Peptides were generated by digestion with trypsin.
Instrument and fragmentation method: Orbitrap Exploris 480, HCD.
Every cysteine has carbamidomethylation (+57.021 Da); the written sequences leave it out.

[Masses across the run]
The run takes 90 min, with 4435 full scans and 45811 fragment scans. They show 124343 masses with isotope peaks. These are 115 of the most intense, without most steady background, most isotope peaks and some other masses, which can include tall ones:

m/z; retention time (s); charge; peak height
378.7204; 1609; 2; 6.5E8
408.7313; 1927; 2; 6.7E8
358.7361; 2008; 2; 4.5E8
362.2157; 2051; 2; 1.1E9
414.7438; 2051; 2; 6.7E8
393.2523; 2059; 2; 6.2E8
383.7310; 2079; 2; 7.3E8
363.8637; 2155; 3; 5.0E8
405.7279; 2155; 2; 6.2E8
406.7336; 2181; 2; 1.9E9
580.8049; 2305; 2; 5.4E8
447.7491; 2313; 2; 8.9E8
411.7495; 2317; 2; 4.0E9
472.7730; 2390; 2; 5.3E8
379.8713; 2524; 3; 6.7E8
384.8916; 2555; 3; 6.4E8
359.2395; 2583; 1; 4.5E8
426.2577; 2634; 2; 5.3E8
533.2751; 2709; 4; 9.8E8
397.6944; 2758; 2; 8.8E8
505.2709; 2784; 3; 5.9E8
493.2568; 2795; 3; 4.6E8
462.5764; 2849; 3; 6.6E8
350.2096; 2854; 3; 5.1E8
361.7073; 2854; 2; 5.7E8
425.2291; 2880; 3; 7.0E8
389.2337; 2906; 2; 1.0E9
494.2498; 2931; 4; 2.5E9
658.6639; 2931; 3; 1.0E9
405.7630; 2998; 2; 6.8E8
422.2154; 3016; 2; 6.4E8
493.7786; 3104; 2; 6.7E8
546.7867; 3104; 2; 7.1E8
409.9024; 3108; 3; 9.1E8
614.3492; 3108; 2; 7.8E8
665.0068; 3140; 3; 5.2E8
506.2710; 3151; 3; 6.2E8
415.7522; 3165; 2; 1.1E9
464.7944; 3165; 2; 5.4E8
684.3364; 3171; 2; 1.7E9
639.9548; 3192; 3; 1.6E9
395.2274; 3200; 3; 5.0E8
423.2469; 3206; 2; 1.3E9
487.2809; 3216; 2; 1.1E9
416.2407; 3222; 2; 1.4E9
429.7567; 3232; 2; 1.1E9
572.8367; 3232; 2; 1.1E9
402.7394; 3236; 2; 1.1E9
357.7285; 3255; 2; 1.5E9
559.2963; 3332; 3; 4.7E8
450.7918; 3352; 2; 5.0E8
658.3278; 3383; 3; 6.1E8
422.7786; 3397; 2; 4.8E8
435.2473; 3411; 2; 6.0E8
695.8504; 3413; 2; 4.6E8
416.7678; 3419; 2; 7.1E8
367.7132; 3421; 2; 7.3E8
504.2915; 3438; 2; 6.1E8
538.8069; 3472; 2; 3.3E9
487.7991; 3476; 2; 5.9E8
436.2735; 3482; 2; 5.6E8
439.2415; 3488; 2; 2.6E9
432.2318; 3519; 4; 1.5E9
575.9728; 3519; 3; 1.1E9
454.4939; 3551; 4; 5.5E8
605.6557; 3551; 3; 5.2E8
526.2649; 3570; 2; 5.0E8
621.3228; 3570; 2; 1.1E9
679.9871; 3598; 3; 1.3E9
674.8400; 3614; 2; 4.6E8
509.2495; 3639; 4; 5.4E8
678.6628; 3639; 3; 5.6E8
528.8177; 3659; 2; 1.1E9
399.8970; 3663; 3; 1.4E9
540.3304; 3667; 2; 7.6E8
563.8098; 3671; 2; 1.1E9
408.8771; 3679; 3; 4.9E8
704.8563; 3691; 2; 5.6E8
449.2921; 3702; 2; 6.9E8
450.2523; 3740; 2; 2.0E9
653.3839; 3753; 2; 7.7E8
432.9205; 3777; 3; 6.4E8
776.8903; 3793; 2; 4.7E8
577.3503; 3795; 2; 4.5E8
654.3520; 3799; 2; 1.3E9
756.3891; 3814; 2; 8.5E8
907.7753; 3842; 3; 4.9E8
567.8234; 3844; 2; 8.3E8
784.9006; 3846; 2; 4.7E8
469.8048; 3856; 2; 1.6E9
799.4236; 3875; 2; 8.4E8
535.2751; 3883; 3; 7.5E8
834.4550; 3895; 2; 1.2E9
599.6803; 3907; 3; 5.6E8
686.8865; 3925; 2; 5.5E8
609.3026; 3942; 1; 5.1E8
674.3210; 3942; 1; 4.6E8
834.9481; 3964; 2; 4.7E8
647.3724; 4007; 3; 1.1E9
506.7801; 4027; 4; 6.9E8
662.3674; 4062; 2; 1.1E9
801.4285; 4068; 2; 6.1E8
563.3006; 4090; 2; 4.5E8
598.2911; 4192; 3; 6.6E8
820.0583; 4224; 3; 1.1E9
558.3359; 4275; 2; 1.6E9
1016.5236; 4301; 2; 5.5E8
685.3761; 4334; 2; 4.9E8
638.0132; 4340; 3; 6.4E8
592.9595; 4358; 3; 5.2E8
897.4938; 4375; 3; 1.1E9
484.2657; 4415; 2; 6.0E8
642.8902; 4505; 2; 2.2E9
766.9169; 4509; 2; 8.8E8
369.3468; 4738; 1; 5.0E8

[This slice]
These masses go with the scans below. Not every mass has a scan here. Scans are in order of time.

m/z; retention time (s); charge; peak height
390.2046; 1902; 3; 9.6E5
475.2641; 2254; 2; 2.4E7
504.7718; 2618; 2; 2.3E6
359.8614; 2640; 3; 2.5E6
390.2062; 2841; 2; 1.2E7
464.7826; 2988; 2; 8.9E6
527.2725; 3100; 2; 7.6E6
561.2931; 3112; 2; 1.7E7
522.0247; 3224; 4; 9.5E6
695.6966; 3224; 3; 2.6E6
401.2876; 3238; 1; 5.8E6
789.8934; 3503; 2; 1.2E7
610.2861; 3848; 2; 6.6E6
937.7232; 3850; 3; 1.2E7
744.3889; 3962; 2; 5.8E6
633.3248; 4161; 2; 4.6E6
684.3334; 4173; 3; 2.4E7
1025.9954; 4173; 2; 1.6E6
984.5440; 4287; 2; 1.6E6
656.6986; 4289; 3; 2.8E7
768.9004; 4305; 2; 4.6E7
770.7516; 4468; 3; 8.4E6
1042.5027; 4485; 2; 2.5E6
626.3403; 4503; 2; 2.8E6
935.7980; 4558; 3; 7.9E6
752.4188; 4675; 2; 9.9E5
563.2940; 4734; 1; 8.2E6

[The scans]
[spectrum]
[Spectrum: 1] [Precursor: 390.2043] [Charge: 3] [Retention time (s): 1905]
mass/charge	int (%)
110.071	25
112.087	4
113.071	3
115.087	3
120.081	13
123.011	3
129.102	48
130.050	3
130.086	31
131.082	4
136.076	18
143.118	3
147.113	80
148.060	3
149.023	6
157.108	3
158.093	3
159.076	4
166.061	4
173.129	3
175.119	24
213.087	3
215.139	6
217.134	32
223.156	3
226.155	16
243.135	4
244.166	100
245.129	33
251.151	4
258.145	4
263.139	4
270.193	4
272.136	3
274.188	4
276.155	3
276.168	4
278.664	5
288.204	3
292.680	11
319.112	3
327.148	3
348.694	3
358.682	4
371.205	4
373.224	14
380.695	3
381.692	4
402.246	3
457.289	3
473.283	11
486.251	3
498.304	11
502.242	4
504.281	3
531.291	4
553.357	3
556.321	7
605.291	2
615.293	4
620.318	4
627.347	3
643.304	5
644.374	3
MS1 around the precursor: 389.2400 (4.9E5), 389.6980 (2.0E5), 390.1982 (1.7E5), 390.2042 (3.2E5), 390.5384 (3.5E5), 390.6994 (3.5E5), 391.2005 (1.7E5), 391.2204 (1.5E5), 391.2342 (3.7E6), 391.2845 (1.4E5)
Explained peaks:
y1: 148.06
b2: 270.19
b4: 498.30
b5: 627.35
y1-18: 130.05
y5-18^2: 327.15
immonium H: 110.07
immonium R-17: 112.09
Peptide call: RLIDEHKEE - likely

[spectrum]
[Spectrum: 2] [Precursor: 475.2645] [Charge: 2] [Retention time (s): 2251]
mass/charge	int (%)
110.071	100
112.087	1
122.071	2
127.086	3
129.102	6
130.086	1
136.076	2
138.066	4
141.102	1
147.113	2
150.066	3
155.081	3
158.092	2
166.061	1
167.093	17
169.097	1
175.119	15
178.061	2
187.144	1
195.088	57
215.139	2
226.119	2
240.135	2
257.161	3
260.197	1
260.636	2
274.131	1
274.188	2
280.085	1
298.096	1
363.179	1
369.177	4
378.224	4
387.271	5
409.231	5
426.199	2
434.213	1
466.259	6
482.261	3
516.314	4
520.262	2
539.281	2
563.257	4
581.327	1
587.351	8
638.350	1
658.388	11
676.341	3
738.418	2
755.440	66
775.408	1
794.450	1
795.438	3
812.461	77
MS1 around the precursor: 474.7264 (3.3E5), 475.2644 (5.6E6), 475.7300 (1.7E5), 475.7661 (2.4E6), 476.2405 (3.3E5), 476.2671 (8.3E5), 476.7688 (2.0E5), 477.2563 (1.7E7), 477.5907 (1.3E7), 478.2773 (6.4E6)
Explained peaks:
y1: 175.12
y2: 274.19
y3: 387.27
y4: 516.31
y5: 587.35
y6: 658.39
y7: 755.44
y7^2: 378.22
y8: 812.46
b2: 195.09
b4: 363.18
b5: 434.21
b6: 563.26
b7: 676.34
b8: 775.41
y1-17: 158.09
y2-17: 257.16
y7-17: 738.42
y8-18: 794.45
y8-17: 795.44
b3-18: 274.13
a2: 167.09
p-18^2: 466.26
internal GP-28: 127.09
internal PA-28: 141.10
internal GP: 155.08
internal PA: 169.10
internal GPA: 226.12
internal PAA: 240.14
internal PAAE: 369.18
internal PAAEI: 482.26
internal PAAEIV: 581.33
immonium H: 110.07
immonium R-17: 112.09
Peptide call: HGPAAEIVR - confident

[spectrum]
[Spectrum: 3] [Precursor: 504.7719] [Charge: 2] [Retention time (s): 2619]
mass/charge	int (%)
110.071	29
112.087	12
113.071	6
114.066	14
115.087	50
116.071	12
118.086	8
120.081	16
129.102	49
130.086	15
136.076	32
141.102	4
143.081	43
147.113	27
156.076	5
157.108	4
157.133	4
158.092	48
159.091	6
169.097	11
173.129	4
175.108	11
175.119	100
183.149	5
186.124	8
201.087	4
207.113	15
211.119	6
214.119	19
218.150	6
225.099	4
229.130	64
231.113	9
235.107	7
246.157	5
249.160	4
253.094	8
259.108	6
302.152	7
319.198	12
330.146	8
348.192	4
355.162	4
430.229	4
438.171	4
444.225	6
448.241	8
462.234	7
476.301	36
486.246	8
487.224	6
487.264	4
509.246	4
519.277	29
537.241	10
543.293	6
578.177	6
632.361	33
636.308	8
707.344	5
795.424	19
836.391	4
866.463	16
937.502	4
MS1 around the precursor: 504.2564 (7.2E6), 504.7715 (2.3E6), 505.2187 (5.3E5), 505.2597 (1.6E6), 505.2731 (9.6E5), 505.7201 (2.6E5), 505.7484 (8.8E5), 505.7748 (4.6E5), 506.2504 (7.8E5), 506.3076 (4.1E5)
Explained peaks:
y1: 147.11
y2: 218.15
y3: 319.20
y4: 448.24
y5: 519.28
y6: 632.36
y7: 795.42
y8: 866.46
y9: 937.50
b2: 143.08
b3: 214.12
y1-18: 129.10
y1-17: 130.09
y4-18: 430.23
b6-18: 543.29
a2: 115.09
a3: 186.12
internal AYL: 348.19
immonium Y: 136.08
Peptide call: AAAYLAETAK - confident

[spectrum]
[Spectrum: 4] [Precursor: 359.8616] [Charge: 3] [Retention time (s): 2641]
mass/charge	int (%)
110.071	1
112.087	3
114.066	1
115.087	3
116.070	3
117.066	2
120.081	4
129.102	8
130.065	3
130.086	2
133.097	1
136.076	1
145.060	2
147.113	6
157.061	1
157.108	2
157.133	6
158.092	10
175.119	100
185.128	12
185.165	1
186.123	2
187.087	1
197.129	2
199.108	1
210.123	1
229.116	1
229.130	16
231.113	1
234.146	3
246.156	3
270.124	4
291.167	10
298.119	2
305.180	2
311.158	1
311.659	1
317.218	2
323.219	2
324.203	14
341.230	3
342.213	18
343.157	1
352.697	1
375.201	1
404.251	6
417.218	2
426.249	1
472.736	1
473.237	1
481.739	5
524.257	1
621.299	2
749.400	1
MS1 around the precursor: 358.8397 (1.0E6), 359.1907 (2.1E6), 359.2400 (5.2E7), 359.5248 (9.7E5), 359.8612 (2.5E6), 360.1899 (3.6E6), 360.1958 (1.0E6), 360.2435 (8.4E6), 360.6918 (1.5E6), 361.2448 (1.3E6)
Explained peaks:
y1: 175.12
y5: 621.30
y6: 749.40
y6^2: 375.20
b2: 145.06
y1-18: 157.11
y1-17: 158.09
a2: 117.07
internal AI-28: 157.13
internal AI: 185.13
immonium R-17: 112.09
immonium F: 120.08
Peptide call: SGAIKFDPSR - probable

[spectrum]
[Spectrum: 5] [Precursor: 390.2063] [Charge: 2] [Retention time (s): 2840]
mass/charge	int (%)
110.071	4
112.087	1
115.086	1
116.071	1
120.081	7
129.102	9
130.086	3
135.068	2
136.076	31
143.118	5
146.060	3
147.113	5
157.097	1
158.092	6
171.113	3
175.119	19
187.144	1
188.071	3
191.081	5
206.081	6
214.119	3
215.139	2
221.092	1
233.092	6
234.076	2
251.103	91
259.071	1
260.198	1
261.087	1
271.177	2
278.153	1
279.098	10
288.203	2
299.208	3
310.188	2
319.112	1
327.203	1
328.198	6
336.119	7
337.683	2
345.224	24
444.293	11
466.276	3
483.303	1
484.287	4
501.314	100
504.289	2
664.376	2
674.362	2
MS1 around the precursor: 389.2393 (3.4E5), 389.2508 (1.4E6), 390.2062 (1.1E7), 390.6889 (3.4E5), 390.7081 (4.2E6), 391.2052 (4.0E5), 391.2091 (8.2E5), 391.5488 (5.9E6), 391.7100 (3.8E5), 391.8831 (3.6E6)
Explained peaks:
y1: 175.12
y2: 288.20
y3: 345.22
y4: 444.29
y5: 501.31
y6: 664.38
b2: 279.10
b3: 336.12
y1-17: 158.09
y2-17: 271.18
y3-17: 328.20
y5-17: 484.29
b2-18: 261.09
a2: 251.10
internal GV-28: 129.10
internal GI-28: 143.12
internal GV: 157.10
internal GI: 171.11
internal GVG: 214.12
internal YG: 221.09
internal GVGI: 327.20
immonium R-17: 112.09
immonium Y: 136.08
Peptide call: DYGVGIR - confident

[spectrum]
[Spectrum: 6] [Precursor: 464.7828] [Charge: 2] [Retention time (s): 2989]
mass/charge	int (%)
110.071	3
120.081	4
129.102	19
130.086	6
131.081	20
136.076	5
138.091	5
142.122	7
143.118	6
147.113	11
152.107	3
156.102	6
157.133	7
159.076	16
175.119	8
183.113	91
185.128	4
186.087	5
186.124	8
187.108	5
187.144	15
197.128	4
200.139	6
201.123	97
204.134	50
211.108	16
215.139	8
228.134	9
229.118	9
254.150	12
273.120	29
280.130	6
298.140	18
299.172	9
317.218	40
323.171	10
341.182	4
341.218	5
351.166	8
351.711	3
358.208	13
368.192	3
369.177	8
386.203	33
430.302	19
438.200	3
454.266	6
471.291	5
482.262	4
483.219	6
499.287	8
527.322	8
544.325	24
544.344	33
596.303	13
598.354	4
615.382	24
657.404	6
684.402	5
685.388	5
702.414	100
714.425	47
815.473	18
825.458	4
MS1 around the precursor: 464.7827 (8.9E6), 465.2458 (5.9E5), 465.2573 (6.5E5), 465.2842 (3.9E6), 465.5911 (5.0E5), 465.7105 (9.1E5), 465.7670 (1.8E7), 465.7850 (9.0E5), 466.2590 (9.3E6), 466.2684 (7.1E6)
Explained peaks:
y1: 175.12
y5: 544.33
y6: 657.40
y7: 714.43
y8: 815.47
b2: 215.14
b2-18: 197.13
b3-18: 254.15
a2: 187.14
Peptide call: LTGIGAQIR - probable
Looks chimeric with: EVSANLLGK, 2+, precursor 465.77. Ions: y1 147.11, y2 204.13, b2 229.12, y3 317.22, y4 430.30, y5 544.34, y6 615.38, y7 702.41

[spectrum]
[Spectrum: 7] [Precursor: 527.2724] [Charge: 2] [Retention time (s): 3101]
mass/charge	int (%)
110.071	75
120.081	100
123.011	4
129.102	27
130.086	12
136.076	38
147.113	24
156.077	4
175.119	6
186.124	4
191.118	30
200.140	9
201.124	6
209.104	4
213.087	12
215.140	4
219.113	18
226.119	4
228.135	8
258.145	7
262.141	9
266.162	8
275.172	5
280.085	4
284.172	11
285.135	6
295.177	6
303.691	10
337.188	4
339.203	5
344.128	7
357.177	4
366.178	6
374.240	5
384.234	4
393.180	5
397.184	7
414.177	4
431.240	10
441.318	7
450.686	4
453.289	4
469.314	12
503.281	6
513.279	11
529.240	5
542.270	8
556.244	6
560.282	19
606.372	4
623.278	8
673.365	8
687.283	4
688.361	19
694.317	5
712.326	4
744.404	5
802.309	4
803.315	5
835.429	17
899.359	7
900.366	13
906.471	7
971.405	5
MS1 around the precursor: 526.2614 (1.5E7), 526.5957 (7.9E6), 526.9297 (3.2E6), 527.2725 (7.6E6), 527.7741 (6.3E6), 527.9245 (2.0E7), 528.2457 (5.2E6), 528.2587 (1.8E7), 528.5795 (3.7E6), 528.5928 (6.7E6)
Explained peaks:
y1: 147.11
y2: 275.17
y3: 374.24
y4: 503.28
y6: 688.36
y7: 835.43
y8: 906.47
b2: 219.11
b3: 366.18
y1-18: 129.10
y1-17: 130.09
y2-17: 258.15
a2: 191.12
internal QEV: 357.18
immonium F: 120.08
Peptide call: FAFGQEVQK - confident
Looks chimeric with: KGGLLHAPDMYMDK, 3+, precursor 525.93. Ions: b2 186.12, y2 262.14, y3 393.18, b5 469.31, y4 556.24, b6 606.37, y5 687.28, y6 802.31, y7 899.36

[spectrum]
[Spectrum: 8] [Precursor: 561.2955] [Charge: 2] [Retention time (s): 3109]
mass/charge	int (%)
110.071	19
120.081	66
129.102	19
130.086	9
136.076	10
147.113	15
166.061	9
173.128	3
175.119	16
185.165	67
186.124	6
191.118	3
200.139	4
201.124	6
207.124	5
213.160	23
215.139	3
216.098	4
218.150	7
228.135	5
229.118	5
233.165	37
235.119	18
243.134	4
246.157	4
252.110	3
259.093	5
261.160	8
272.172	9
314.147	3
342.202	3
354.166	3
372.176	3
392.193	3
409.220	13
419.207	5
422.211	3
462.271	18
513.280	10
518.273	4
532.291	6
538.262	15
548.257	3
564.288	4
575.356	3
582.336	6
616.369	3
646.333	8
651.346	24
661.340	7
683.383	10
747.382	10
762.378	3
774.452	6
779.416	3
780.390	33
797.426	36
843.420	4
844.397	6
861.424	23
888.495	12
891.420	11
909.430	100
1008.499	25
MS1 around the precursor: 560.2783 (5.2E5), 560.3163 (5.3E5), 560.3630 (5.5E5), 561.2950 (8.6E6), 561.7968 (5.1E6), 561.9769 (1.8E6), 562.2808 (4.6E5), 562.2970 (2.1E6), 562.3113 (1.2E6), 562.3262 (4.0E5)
Explained peaks:
y1: 175.12
y2: 246.16
y3: 409.22
y4: 538.26
y5: 651.35
y6: 780.39
y7: 909.43
y8: 1008.50
b2: 213.16
b3: 342.20
y3-17: 392.19
y6-18: 762.38
y7-18: 891.42
a2: 185.17
internal VE-28: 201.12
internal EL-28: 215.14
internal VE: 229.12
internal EL: 243.13
internal EE: 259.09
internal EEL-18: 354.17
internal EEL: 372.18
immonium Y: 136.08
Peptide call: IVEELEYAR - confident

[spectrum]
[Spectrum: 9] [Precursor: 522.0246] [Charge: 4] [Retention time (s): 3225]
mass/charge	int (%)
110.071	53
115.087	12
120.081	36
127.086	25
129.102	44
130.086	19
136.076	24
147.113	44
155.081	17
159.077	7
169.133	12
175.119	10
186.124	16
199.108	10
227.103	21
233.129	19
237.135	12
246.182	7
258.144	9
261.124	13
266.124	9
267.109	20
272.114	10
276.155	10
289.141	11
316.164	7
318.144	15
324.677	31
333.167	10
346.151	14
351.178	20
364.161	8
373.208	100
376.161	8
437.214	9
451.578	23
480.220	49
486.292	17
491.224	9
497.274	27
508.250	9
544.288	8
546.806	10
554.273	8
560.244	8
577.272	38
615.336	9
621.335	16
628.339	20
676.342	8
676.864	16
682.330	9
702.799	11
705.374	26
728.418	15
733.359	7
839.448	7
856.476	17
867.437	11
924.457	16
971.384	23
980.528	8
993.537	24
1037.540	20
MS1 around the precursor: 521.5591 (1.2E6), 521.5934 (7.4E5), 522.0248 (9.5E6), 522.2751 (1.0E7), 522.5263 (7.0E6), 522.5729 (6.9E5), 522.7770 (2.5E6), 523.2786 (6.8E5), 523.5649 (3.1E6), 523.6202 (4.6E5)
Explained peaks:
y1: 147.11
y2: 276.16
y3: 373.21
y4: 486.29
y5: 615.34
y6: 728.42
y7: 856.48
y8: 993.54
y8^2: 497.27
y9^2: 546.81
y10^2: 628.34
y11^2: 676.86
y11^3: 451.58
y12^2: 705.37
b3: 351.18
b4: 480.22
b5: 577.27
b5^2: 289.14
b6: 676.34
b7: 733.36
y1-18: 129.10
y1-17: 130.09
y2-18: 258.14
y7-17: 839.45
b3-18: 333.17
b5-17: 560.24
a2: 186.12
internal GP-28: 127.09
internal GP: 155.08
internal EP-28: 199.11
internal EP: 227.10
internal PY-28: 233.13
internal VH: 237.14
internal PY: 261.12
internal HQ: 266.12
internal HE: 267.11
internal GPY: 318.14
internal HEP-18: 346.15
internal HEP: 364.16
internal HQIE: 508.25
immonium H: 110.07
immonium Y: 136.08
Peptide call: NVHEPVGPYVHQIEIPEK - confident

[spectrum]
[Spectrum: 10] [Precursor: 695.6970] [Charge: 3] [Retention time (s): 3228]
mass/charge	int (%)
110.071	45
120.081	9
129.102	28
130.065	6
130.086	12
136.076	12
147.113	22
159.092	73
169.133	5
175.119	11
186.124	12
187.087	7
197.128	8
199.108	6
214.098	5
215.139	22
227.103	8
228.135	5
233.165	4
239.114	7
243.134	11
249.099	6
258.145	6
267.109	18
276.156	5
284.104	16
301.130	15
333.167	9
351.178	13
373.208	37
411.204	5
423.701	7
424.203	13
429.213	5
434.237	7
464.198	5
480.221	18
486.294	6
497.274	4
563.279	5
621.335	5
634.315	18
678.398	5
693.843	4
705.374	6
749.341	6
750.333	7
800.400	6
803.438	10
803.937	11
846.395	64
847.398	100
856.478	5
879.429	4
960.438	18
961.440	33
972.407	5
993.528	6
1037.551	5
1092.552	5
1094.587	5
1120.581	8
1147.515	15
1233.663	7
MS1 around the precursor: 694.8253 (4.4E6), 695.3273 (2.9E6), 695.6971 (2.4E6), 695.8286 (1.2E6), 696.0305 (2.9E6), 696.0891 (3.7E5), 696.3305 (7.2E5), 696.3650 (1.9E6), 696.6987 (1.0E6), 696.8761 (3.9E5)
The same neutral mass as scan 9, at another charge and at about the same time. Shared peaks include that scan's y1, y2, y3, y4, y7, y8, y8^2 and y12^2.
Explained peaks:
y1: 147.11
y2: 276.16
y3: 373.21
y4: 486.29
y7: 856.48
y8: 993.53
y8^2: 497.27
y12^2: 705.37
y14^2: 803.44
b3: 351.18
b4: 480.22
b10: 1092.55
b14^2: 800.40
y1-18: 129.10
y1-17: 130.09
y2-18: 258.15
b3-18: 333.17
a2: 186.12
immonium H: 110.07
immonium Y: 136.08
y14^2+i: 803.94
Peptide call: NVHEPVGPYVHQIEIPEK - confident

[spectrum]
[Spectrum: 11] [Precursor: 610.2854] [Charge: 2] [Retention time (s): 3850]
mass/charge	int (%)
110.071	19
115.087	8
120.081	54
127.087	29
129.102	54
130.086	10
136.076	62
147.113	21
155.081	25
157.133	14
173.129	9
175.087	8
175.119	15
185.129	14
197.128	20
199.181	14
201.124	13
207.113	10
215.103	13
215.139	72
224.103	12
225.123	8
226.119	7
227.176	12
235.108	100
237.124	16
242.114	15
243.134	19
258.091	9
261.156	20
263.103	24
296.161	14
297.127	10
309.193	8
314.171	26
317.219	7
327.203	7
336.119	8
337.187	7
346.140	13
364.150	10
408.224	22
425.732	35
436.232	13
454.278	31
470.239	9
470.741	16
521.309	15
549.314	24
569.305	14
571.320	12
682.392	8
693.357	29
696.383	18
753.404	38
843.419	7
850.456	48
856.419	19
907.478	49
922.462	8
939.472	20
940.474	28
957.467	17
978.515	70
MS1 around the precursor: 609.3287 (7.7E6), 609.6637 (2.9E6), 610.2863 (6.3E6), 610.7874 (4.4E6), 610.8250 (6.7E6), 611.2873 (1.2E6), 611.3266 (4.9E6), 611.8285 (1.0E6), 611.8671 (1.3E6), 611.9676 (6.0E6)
Explained peaks:
y1: 147.11
y2: 261.16
y3: 408.22
y4: 521.31
y6: 693.36
y7: 856.42
y8: 957.47
b2: 263.10
b3: 364.15
y1-18: 129.10
y1-17: 130.09
b3-18: 346.14
a2: 235.11
internal YGD: 336.12
immonium F: 120.08
immonium Y: 136.08
Peptide call: DFTYGDIFNK - confident

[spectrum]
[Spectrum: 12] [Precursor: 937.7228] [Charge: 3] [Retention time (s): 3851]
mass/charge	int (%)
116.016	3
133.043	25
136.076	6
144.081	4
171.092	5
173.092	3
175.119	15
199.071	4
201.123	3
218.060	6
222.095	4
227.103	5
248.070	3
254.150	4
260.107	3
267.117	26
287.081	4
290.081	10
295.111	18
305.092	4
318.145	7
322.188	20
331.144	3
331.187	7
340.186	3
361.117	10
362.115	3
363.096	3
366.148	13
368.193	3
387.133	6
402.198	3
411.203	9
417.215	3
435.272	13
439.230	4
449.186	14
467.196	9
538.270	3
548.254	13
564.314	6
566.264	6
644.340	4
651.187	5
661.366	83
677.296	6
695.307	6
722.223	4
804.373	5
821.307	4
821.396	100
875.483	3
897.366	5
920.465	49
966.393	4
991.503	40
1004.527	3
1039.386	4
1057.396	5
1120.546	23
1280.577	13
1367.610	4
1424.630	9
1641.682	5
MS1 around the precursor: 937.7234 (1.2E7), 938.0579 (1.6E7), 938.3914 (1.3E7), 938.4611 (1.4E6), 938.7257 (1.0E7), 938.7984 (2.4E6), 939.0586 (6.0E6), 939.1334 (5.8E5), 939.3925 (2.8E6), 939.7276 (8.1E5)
Explained peaks:
y1: 175.12
y2: 322.19
y3: 435.27
y4: 564.31
y5: 661.37
y5^2: 331.19
y6: 821.40
y6^2: 411.20
y7: 920.47
y8: 991.50
y9: 1120.55
y10: 1280.58
y11: 1367.61
y12: 1424.63
y14: 1641.68
b2: 295.11
b3: 366.15
b4: 467.20
b5: 566.26
b6: 695.31
b8: 897.37
b9: 1057.40
y5-17: 644.34
y6-17: 804.37
y6-18^2: 402.20
b4-18: 449.19
b5-18: 548.25
b6-18: 677.30
b9-18: 1039.39
a2: 267.12
a5: 538.27
internal AT: 173.09
internal TV: 201.12
internal GC: 218.06
internal PE: 227.10
internal SC: 248.07
internal VC: 260.11
internal CGS-18: 287.08
internal CE: 290.08
internal CGS: 305.09
internal CIG: 331.14
internal PEI: 340.19
internal CEA: 361.12
internal GCGS: 362.12
internal SDC: 363.10
internal CPE: 387.13
immonium C(cam): 133.04
immonium Y: 136.08
Peptide call: MYATVESDCIGCGSCEAVCPEIFR - confident

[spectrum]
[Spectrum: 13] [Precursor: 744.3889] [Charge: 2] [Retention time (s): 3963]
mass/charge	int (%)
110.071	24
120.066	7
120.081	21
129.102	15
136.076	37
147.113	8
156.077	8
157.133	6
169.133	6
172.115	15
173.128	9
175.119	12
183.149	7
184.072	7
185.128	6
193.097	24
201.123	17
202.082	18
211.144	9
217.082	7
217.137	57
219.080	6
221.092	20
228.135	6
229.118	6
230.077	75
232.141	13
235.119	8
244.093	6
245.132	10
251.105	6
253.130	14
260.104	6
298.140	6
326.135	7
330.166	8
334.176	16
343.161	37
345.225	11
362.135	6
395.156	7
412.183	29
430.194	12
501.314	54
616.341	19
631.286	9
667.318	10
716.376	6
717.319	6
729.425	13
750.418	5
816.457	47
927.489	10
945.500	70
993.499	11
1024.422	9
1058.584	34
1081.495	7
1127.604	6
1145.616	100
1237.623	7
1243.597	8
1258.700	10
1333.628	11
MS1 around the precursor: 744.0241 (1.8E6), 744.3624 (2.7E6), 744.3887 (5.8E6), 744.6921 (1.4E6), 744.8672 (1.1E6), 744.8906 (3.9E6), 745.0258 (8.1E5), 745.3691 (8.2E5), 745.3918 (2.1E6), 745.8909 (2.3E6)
Explained peaks:
y1: 175.12
y2: 232.14
y3: 345.23
y5: 501.31
y6: 616.34
y7: 729.43
y8: 816.46
y9: 945.50
y10: 1058.58
y11: 1145.62
y12: 1258.70
b2: 230.08
b3: 343.16
b4: 430.19
y9-18: 927.49
y11-18: 1127.60
b3-17: 326.14
b4-18: 412.18
a2: 202.08
internal IS-28: 173.13
internal IS: 201.12
internal ES: 217.08
internal DI: 229.12
internal SIE: 330.17
Peptide call: NDISIESLDGVIGR - confident

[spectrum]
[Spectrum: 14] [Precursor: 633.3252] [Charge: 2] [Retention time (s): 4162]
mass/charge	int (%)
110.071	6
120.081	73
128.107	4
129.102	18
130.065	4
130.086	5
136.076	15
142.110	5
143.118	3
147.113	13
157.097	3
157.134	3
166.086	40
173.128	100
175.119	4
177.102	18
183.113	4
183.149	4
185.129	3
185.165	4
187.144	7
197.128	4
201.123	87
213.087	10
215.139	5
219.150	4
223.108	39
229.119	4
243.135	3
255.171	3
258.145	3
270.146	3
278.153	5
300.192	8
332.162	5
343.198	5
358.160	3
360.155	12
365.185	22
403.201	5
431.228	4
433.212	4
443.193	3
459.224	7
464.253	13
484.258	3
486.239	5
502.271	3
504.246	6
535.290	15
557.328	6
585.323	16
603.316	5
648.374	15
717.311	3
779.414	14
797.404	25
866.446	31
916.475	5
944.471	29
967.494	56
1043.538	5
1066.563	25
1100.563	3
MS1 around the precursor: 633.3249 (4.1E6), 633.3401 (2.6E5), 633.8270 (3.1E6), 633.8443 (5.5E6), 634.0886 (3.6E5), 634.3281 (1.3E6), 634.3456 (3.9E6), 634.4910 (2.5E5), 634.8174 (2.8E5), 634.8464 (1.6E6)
Explained peaks:
y1: 166.09
y2: 223.11
b3: 343.20
b5: 585.32
b7: 797.40
b8: 944.47
b9: 1043.54
b10: 1100.56
a5: 557.33
a8: 916.48
internal DLE: 358.16
internal PDF: 360.16
internal PDFV: 459.22
immonium F: 120.08
Peptide call: KVDLEPDFVGF - confident

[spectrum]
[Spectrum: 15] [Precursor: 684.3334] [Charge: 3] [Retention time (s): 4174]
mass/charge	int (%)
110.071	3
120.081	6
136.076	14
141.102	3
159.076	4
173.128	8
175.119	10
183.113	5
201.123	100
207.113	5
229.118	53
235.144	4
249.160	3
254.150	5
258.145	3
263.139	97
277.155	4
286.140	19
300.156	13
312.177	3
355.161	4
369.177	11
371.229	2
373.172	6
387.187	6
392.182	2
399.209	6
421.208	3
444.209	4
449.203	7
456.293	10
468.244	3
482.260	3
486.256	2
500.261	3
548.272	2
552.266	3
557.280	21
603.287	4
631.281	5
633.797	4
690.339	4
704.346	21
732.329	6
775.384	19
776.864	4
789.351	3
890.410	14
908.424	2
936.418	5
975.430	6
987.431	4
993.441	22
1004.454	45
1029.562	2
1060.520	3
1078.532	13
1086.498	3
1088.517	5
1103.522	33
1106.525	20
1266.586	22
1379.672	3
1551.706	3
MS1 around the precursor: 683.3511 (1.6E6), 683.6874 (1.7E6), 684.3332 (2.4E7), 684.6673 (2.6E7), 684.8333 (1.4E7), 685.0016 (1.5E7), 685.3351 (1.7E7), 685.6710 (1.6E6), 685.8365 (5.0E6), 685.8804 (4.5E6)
Explained peaks:
y1: 175.12
y2: 312.18
y3: 399.21
y4: 500.26
y5: 557.28
y6: 704.35
y7: 775.38
y8: 890.41
y9: 1004.45
y10: 1103.52
y10^2: 552.27
y11: 1266.59
y11^2: 633.80
y12: 1379.67
y12^2: 690.34
b2: 229.12
b3: 300.16
b4: 387.19
y9-17: 987.43
y10-17: 1086.50
b4-18: 369.18
b5-18: 482.26
a2: 201.12
internal AS: 159.08
internal YV-28: 235.14
internal LY-28: 249.16
internal SLG: 258.15
internal YV: 263.14
internal LY: 277.16
internal LGD: 286.14
internal SLGD: 373.17
internal DLY: 392.18
internal GDLY: 449.20
immonium H: 110.07
immonium F: 120.08
immonium Y: 136.08
Peptide call: DLASLGDLYVNDAFGTSHR - confident

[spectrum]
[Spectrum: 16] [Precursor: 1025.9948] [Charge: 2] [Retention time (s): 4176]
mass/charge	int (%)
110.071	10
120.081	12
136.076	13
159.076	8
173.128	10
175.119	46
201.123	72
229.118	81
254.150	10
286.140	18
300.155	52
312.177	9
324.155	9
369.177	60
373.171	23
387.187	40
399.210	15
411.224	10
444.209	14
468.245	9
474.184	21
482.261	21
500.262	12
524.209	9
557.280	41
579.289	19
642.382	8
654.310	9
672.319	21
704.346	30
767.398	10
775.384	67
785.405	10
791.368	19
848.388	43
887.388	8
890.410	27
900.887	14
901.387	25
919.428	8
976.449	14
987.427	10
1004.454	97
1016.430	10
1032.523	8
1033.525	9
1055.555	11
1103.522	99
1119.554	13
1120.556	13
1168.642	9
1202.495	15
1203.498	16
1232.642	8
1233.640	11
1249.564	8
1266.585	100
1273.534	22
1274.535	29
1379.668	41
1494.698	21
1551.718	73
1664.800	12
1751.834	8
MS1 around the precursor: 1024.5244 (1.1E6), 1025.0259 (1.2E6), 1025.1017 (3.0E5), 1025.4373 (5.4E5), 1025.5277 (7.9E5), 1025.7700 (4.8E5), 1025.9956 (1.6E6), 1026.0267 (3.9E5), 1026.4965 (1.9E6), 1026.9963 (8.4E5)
The same neutral mass as scan 15, at another charge and at about the same time. Recurring here: that scan's y5, y6, y7, y8, y9, y10, y11 and y12.
Explained peaks:
y1: 175.12
y2: 312.18
y3: 399.21
y5: 557.28
y6: 704.35
y7: 775.38
y8: 890.41
y9: 1004.45
y10: 1103.52
y11: 1266.59
y12: 1379.67
y15: 1664.80
y16: 1751.83
b2: 229.12
b3: 300.16
b4: 387.19
b7: 672.32
b8: 785.41
b14: 1494.70
b15: 1551.72
y9-17: 987.43
y11-17: 1249.56
b4-18: 369.18
b5-18: 482.26
b7-18: 654.31
b8-18: 767.40
a2: 201.12
internal AS: 159.08
internal LGD: 286.14
internal SLGD: 373.17
immonium H: 110.07
immonium F: 120.08
immonium Y: 136.08
Peptide call: DLASLGDLYVNDAFGTSHR - confident

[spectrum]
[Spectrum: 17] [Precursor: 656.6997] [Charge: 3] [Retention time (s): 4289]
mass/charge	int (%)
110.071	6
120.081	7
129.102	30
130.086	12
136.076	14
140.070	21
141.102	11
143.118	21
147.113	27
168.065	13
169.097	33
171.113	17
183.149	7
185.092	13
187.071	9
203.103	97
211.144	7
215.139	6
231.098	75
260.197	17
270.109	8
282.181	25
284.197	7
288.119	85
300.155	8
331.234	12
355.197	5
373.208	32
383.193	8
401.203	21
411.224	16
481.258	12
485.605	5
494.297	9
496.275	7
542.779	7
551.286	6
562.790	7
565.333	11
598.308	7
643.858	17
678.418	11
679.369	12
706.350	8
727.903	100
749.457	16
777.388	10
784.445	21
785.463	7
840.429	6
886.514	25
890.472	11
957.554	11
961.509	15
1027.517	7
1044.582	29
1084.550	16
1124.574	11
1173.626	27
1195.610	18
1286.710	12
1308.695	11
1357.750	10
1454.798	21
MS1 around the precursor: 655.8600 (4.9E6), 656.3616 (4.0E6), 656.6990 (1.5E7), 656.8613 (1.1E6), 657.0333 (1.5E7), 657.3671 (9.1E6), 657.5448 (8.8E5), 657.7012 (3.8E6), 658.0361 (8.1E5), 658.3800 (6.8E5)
Explained peaks:
y1: 147.11
y2: 260.20
y3: 331.23
y4: 494.30
y5: 565.33
y6: 678.42
y7: 749.46
y8: 886.51
y9: 957.55
y10: 1044.58
y11: 1173.63
y12: 1286.71
y12^2: 643.86
y13: 1357.75
y14: 1454.80
y14^2: 727.90
y15^2: 784.45
b2: 231.10
b3: 288.12
b4: 401.20
y1-18: 129.10
y1-17: 130.09
b3-18: 270.11
b4-18: 383.19
b5-18: 496.28
a2: 203.10
a4: 373.21
internal PA-28: 141.10
internal GI-28: 143.12
internal PA: 169.10
internal GI: 171.11
internal LP-28: 183.15
internal EG: 187.07
internal LP: 211.14
internal LPA: 282.18
internal GIL: 284.20
internal EGI: 300.16
internal PALE: 411.22
immonium H: 110.07
immonium Y: 136.08
Peptide call: TEGILPALESAHALAYALK - confident

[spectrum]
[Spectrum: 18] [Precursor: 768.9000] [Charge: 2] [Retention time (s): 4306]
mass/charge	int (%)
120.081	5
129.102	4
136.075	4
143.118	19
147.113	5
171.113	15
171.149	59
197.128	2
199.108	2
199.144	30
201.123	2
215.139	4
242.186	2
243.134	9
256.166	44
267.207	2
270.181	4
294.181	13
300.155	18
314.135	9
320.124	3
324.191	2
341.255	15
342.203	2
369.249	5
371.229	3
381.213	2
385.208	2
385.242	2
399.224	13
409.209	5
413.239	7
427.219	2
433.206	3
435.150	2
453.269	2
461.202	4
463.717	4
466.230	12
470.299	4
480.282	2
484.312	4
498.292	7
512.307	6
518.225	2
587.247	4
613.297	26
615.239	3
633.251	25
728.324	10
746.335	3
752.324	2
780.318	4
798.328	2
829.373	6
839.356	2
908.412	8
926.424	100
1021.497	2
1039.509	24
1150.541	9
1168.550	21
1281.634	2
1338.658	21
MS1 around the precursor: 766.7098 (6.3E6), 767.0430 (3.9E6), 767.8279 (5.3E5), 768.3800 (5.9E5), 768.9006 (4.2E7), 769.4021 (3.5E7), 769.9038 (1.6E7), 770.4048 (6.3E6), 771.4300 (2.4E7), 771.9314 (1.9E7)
Explained peaks:
y1: 147.11
y2: 294.18
y3: 409.21
y4: 466.23
y5: 613.30
y6: 728.32
y7: 829.37
y8: 926.42
y8^2: 463.72
y9: 1039.51
y10: 1168.55
y11: 1281.63
y12: 1338.66
b2: 199.14
b3: 256.17
b4: 369.25
b5: 498.29
y1-18: 129.10
y8-18: 908.41
y9-18: 1021.50
y10-18: 1150.54
b5-18: 480.28
a2: 171.15
a4: 341.26
a5: 470.30
internal GI-28: 143.12
internal GI: 171.11
internal PT: 199.11
internal IE-28: 215.14
internal IE: 243.13
internal VGI: 270.18
internal GIE: 300.16
internal PTD: 314.14
internal DFG: 320.12
internal VGIE: 399.22
internal GIEL: 413.24
internal LPTD: 427.22
internal DFGD: 435.15
internal IELP: 453.27
internal PTDF: 461.20
internal PTDFG: 518.23
internal PTDFGD: 633.25
immonium F: 120.08
Peptide call: VVGIELPTDFGDFK - confident

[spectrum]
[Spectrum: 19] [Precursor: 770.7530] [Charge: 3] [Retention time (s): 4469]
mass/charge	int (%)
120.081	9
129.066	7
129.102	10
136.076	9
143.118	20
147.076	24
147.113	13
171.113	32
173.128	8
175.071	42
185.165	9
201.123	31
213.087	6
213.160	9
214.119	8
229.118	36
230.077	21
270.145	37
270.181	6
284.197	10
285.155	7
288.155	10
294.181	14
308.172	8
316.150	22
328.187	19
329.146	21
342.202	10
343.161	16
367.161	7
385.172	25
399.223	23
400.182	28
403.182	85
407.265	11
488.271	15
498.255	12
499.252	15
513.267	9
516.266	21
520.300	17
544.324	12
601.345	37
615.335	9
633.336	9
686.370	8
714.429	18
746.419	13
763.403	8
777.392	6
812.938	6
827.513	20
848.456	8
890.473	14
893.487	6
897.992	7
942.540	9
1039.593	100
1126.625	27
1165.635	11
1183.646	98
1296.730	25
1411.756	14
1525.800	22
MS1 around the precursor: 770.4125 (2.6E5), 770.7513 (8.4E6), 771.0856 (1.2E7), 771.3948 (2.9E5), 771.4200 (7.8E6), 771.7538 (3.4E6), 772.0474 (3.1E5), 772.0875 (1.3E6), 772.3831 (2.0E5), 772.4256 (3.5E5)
Explained peaks:
y1: 147.11
y2: 294.18
y3: 407.27
y4: 544.32
y5: 601.35
y6: 714.43
y7: 827.51
y8: 942.54
y9: 1039.59
y9^2: 520.30
y10: 1126.63
y11: 1183.65
y12: 1296.73
y13: 1411.76
y14: 1525.80
y14^2: 763.40
y15^2: 812.94
y16^2: 848.46
y17^2: 897.99
b2: 175.07
b3: 288.16
b4: 403.18
b5: 516.27
b6: 615.34
b7: 686.37
y1-18: 129.10
y11-18: 1165.64
b3-18: 270.15
b4-18: 385.17
b5-18: 498.26
a2: 147.08
a5: 488.27
internal VA-28: 143.12
internal VA: 171.11
internal SL-28: 173.13
internal IV-28: 185.17
internal SL: 201.12
internal PD: 213.09
internal IV: 213.16
internal VN: 214.12
internal LD: 229.12
internal ND: 230.08
internal VAV: 270.18
internal IVA: 284.20
internal AVN: 285.16
internal LGH: 308.17
internal SLD: 316.15
internal DIV: 328.19
internal VND: 329.15
internal LDI: 342.20
internal NDL: 343.16
internal DIVA: 399.22
internal AVND: 400.18
internal PDLLGH: 633.34
immonium F: 120.08
Peptide call: SSLDIVAVNDLGSPDLLGHLFK - confident

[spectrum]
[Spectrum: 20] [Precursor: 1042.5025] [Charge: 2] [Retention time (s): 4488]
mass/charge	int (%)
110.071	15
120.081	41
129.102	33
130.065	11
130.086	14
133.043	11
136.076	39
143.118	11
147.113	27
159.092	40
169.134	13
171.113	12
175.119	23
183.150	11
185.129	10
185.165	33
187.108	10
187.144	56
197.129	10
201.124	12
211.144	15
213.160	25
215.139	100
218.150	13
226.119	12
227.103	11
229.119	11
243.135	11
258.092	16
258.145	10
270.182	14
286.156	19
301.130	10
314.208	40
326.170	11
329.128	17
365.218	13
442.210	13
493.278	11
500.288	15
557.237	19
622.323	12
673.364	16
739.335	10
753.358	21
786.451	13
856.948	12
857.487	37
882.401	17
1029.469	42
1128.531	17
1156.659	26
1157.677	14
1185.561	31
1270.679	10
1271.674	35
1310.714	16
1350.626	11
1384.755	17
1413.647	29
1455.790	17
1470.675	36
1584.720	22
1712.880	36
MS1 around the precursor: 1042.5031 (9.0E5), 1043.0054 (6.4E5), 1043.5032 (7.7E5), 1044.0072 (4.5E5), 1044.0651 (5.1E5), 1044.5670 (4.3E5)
Explained peaks:
y1: 147.11
y2: 218.15
y3: 365.22
y4: 493.28
y5: 622.32
y6: 753.36
y7: 882.40
y8: 1029.47
y9: 1128.53
y10: 1185.56
y12: 1413.65
y13: 1470.68
y14: 1584.72
b2: 215.14
b3: 314.21
b4: 500.29
y1-18: 129.10
y1-17: 130.09
y2-17: 201.12
b2-18: 197.13
a2: 187.14
internal IV-28: 185.17
internal IV: 213.16
internal VW: 286.16
internal WN: 301.13
immonium F: 120.08
immonium W: 159.09
Peptide call: TIVWNGPMGVFEMEQFAK - confident

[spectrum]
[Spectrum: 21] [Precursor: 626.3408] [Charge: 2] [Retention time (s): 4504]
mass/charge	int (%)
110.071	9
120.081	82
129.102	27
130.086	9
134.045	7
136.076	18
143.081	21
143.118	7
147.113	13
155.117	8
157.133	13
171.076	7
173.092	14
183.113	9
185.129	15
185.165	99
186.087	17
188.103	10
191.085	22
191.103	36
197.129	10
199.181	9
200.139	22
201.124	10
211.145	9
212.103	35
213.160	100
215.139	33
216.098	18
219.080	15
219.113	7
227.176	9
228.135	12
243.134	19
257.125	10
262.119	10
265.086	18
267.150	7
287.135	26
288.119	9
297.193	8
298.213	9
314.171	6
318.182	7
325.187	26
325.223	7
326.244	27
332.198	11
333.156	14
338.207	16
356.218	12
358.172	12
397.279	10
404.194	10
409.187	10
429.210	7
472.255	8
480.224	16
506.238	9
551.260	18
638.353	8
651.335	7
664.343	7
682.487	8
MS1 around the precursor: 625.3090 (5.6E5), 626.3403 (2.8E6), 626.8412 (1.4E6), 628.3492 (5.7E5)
Explained peaks:
y2: 191.10
b2: 213.16
b3: 326.24
b4: 397.28
y2-18: 173.09
y3-18: 287.14
y3-17: 288.12
y4-18: 358.17
y5-18: 429.21
a2: 185.17
internal NAA: 257.13
internal LLA: 298.21
internal LAF: 332.20
internal FNA: 333.16
internal FNAA: 404.19
internal FFN: 409.19
internal AFFN: 480.22
immonium F: 120.08
Peptide call: VLLAFFNAANTA - likely

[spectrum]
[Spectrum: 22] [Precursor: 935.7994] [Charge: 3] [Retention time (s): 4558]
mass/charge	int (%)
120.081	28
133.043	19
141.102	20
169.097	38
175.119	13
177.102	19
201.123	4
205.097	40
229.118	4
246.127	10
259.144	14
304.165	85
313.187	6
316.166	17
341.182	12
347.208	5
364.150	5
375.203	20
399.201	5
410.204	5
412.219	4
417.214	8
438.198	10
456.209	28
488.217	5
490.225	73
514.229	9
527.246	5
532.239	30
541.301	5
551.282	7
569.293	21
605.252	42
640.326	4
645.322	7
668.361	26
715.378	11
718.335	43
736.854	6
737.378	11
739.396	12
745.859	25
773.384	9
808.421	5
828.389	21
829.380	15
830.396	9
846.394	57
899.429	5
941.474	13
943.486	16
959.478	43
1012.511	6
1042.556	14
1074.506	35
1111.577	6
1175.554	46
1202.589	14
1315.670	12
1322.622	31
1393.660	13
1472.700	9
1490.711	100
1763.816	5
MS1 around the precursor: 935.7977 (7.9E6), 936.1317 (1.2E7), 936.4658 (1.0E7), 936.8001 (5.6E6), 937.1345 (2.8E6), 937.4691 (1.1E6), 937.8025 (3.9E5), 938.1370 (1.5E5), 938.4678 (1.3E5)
Explained peaks:
y1: 175.12
y4: 490.23
y5: 605.25
y6: 718.34
y7: 846.39
y8: 959.48
y9: 1074.51
y10: 1175.55
y11: 1322.62
y12: 1393.66
y13: 1490.71
y13^2: 745.86
y15: 1763.82
b2: 205.10
b3: 304.17
b4: 375.20
b8: 715.38
b9: 830.40
b10: 943.49
b11: 1042.56
b12: 1202.59
b13: 1315.67
y7-18: 828.39
y8-18: 941.47
y13-18: 1472.70
y13-18^2: 736.85
a2: 177.10
a4: 347.21
internal AP-28: 141.10
internal AP: 169.10
internal DL-28: 201.12
internal DL: 229.12
internal PAF: 316.17
internal PSGV: 341.18
internal FTD: 364.15
internal PAFT: 417.21
internal PSGVD: 456.21
internal DLVC: 488.22
internal PAFTD: 532.24
internal PSGVDL: 569.29
internal PAFTDI: 645.32
immonium F: 120.08
immonium C(cam): 133.04
Peptide call: GFVAPSGVDLVCIPAFTDIQIDGEER - confident

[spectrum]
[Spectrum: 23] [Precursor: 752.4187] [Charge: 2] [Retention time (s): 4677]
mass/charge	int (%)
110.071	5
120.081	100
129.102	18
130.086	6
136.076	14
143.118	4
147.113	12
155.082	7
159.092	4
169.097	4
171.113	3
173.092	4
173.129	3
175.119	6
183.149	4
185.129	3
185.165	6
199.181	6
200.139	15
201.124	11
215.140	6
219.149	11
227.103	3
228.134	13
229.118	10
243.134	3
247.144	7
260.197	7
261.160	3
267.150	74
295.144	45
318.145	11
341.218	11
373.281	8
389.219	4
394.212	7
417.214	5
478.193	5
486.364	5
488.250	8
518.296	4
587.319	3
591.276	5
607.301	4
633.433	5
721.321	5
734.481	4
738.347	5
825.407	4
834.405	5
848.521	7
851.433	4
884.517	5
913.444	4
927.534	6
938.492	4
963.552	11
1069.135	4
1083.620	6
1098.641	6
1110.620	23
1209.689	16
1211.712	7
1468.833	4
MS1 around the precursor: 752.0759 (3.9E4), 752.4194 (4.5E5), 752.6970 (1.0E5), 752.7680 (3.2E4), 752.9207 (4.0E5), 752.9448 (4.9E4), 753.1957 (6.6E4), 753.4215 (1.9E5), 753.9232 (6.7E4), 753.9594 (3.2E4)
Explained peaks:
y1: 147.11
y2: 260.20
y3: 373.28
y4: 486.36
y5: 633.43
y6: 734.48
y7: 848.52
y8: 963.55
y9: 1110.62
y10: 1209.69
b2: 295.14
b3: 394.21
y1-18: 129.10
y1-17: 130.09
a2: 267.15
internal FV-28: 219.15
internal FV: 247.14
internal FL: 261.16
internal FDNT: 478.19
immonium F: 120.08
Peptide call: FFVFDNTFLLLK - confident

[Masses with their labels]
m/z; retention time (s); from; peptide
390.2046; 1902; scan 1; RLIDEHKEE (uncertain)
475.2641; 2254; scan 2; HGPAAEIVR
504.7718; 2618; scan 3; AAAYLAETAK
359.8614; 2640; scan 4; SGAIKFDPSR
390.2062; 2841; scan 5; DYGVGIR
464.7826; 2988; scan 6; LTGIGAQIR
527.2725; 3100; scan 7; FAFGQEVQK
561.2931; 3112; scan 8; IVEELEYAR
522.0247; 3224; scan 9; NVHEPVGPYVHQIEIPEK
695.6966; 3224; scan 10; NVHEPVGPYVHQIEIPEK
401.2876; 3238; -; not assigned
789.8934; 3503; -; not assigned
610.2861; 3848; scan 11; DFTYGDIFNK
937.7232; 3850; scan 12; MYATVESDCIGCGSCEAVCPEIFR
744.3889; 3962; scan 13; NDISIESLDGVIGR
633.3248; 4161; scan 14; KVDLEPDFVGF
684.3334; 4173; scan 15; DLASLGDLYVNDAFGTSHR
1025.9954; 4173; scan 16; DLASLGDLYVNDAFGTSHR
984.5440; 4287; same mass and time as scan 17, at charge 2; TEGILPALESAHALAYALK
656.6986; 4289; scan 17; TEGILPALESAHALAYALK
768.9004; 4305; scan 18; VVGIELPTDFGDFK
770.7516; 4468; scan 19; SSLDIVAVNDLGSPDLLGHLFK
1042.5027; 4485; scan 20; TIVWNGPMGVFEMEQFAK
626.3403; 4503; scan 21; VLLAFFNAANTA (uncertain)
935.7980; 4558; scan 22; GFVAPSGVDLVCIPAFTDIQIDGEER
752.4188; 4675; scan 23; FFVFDNTFLLLK
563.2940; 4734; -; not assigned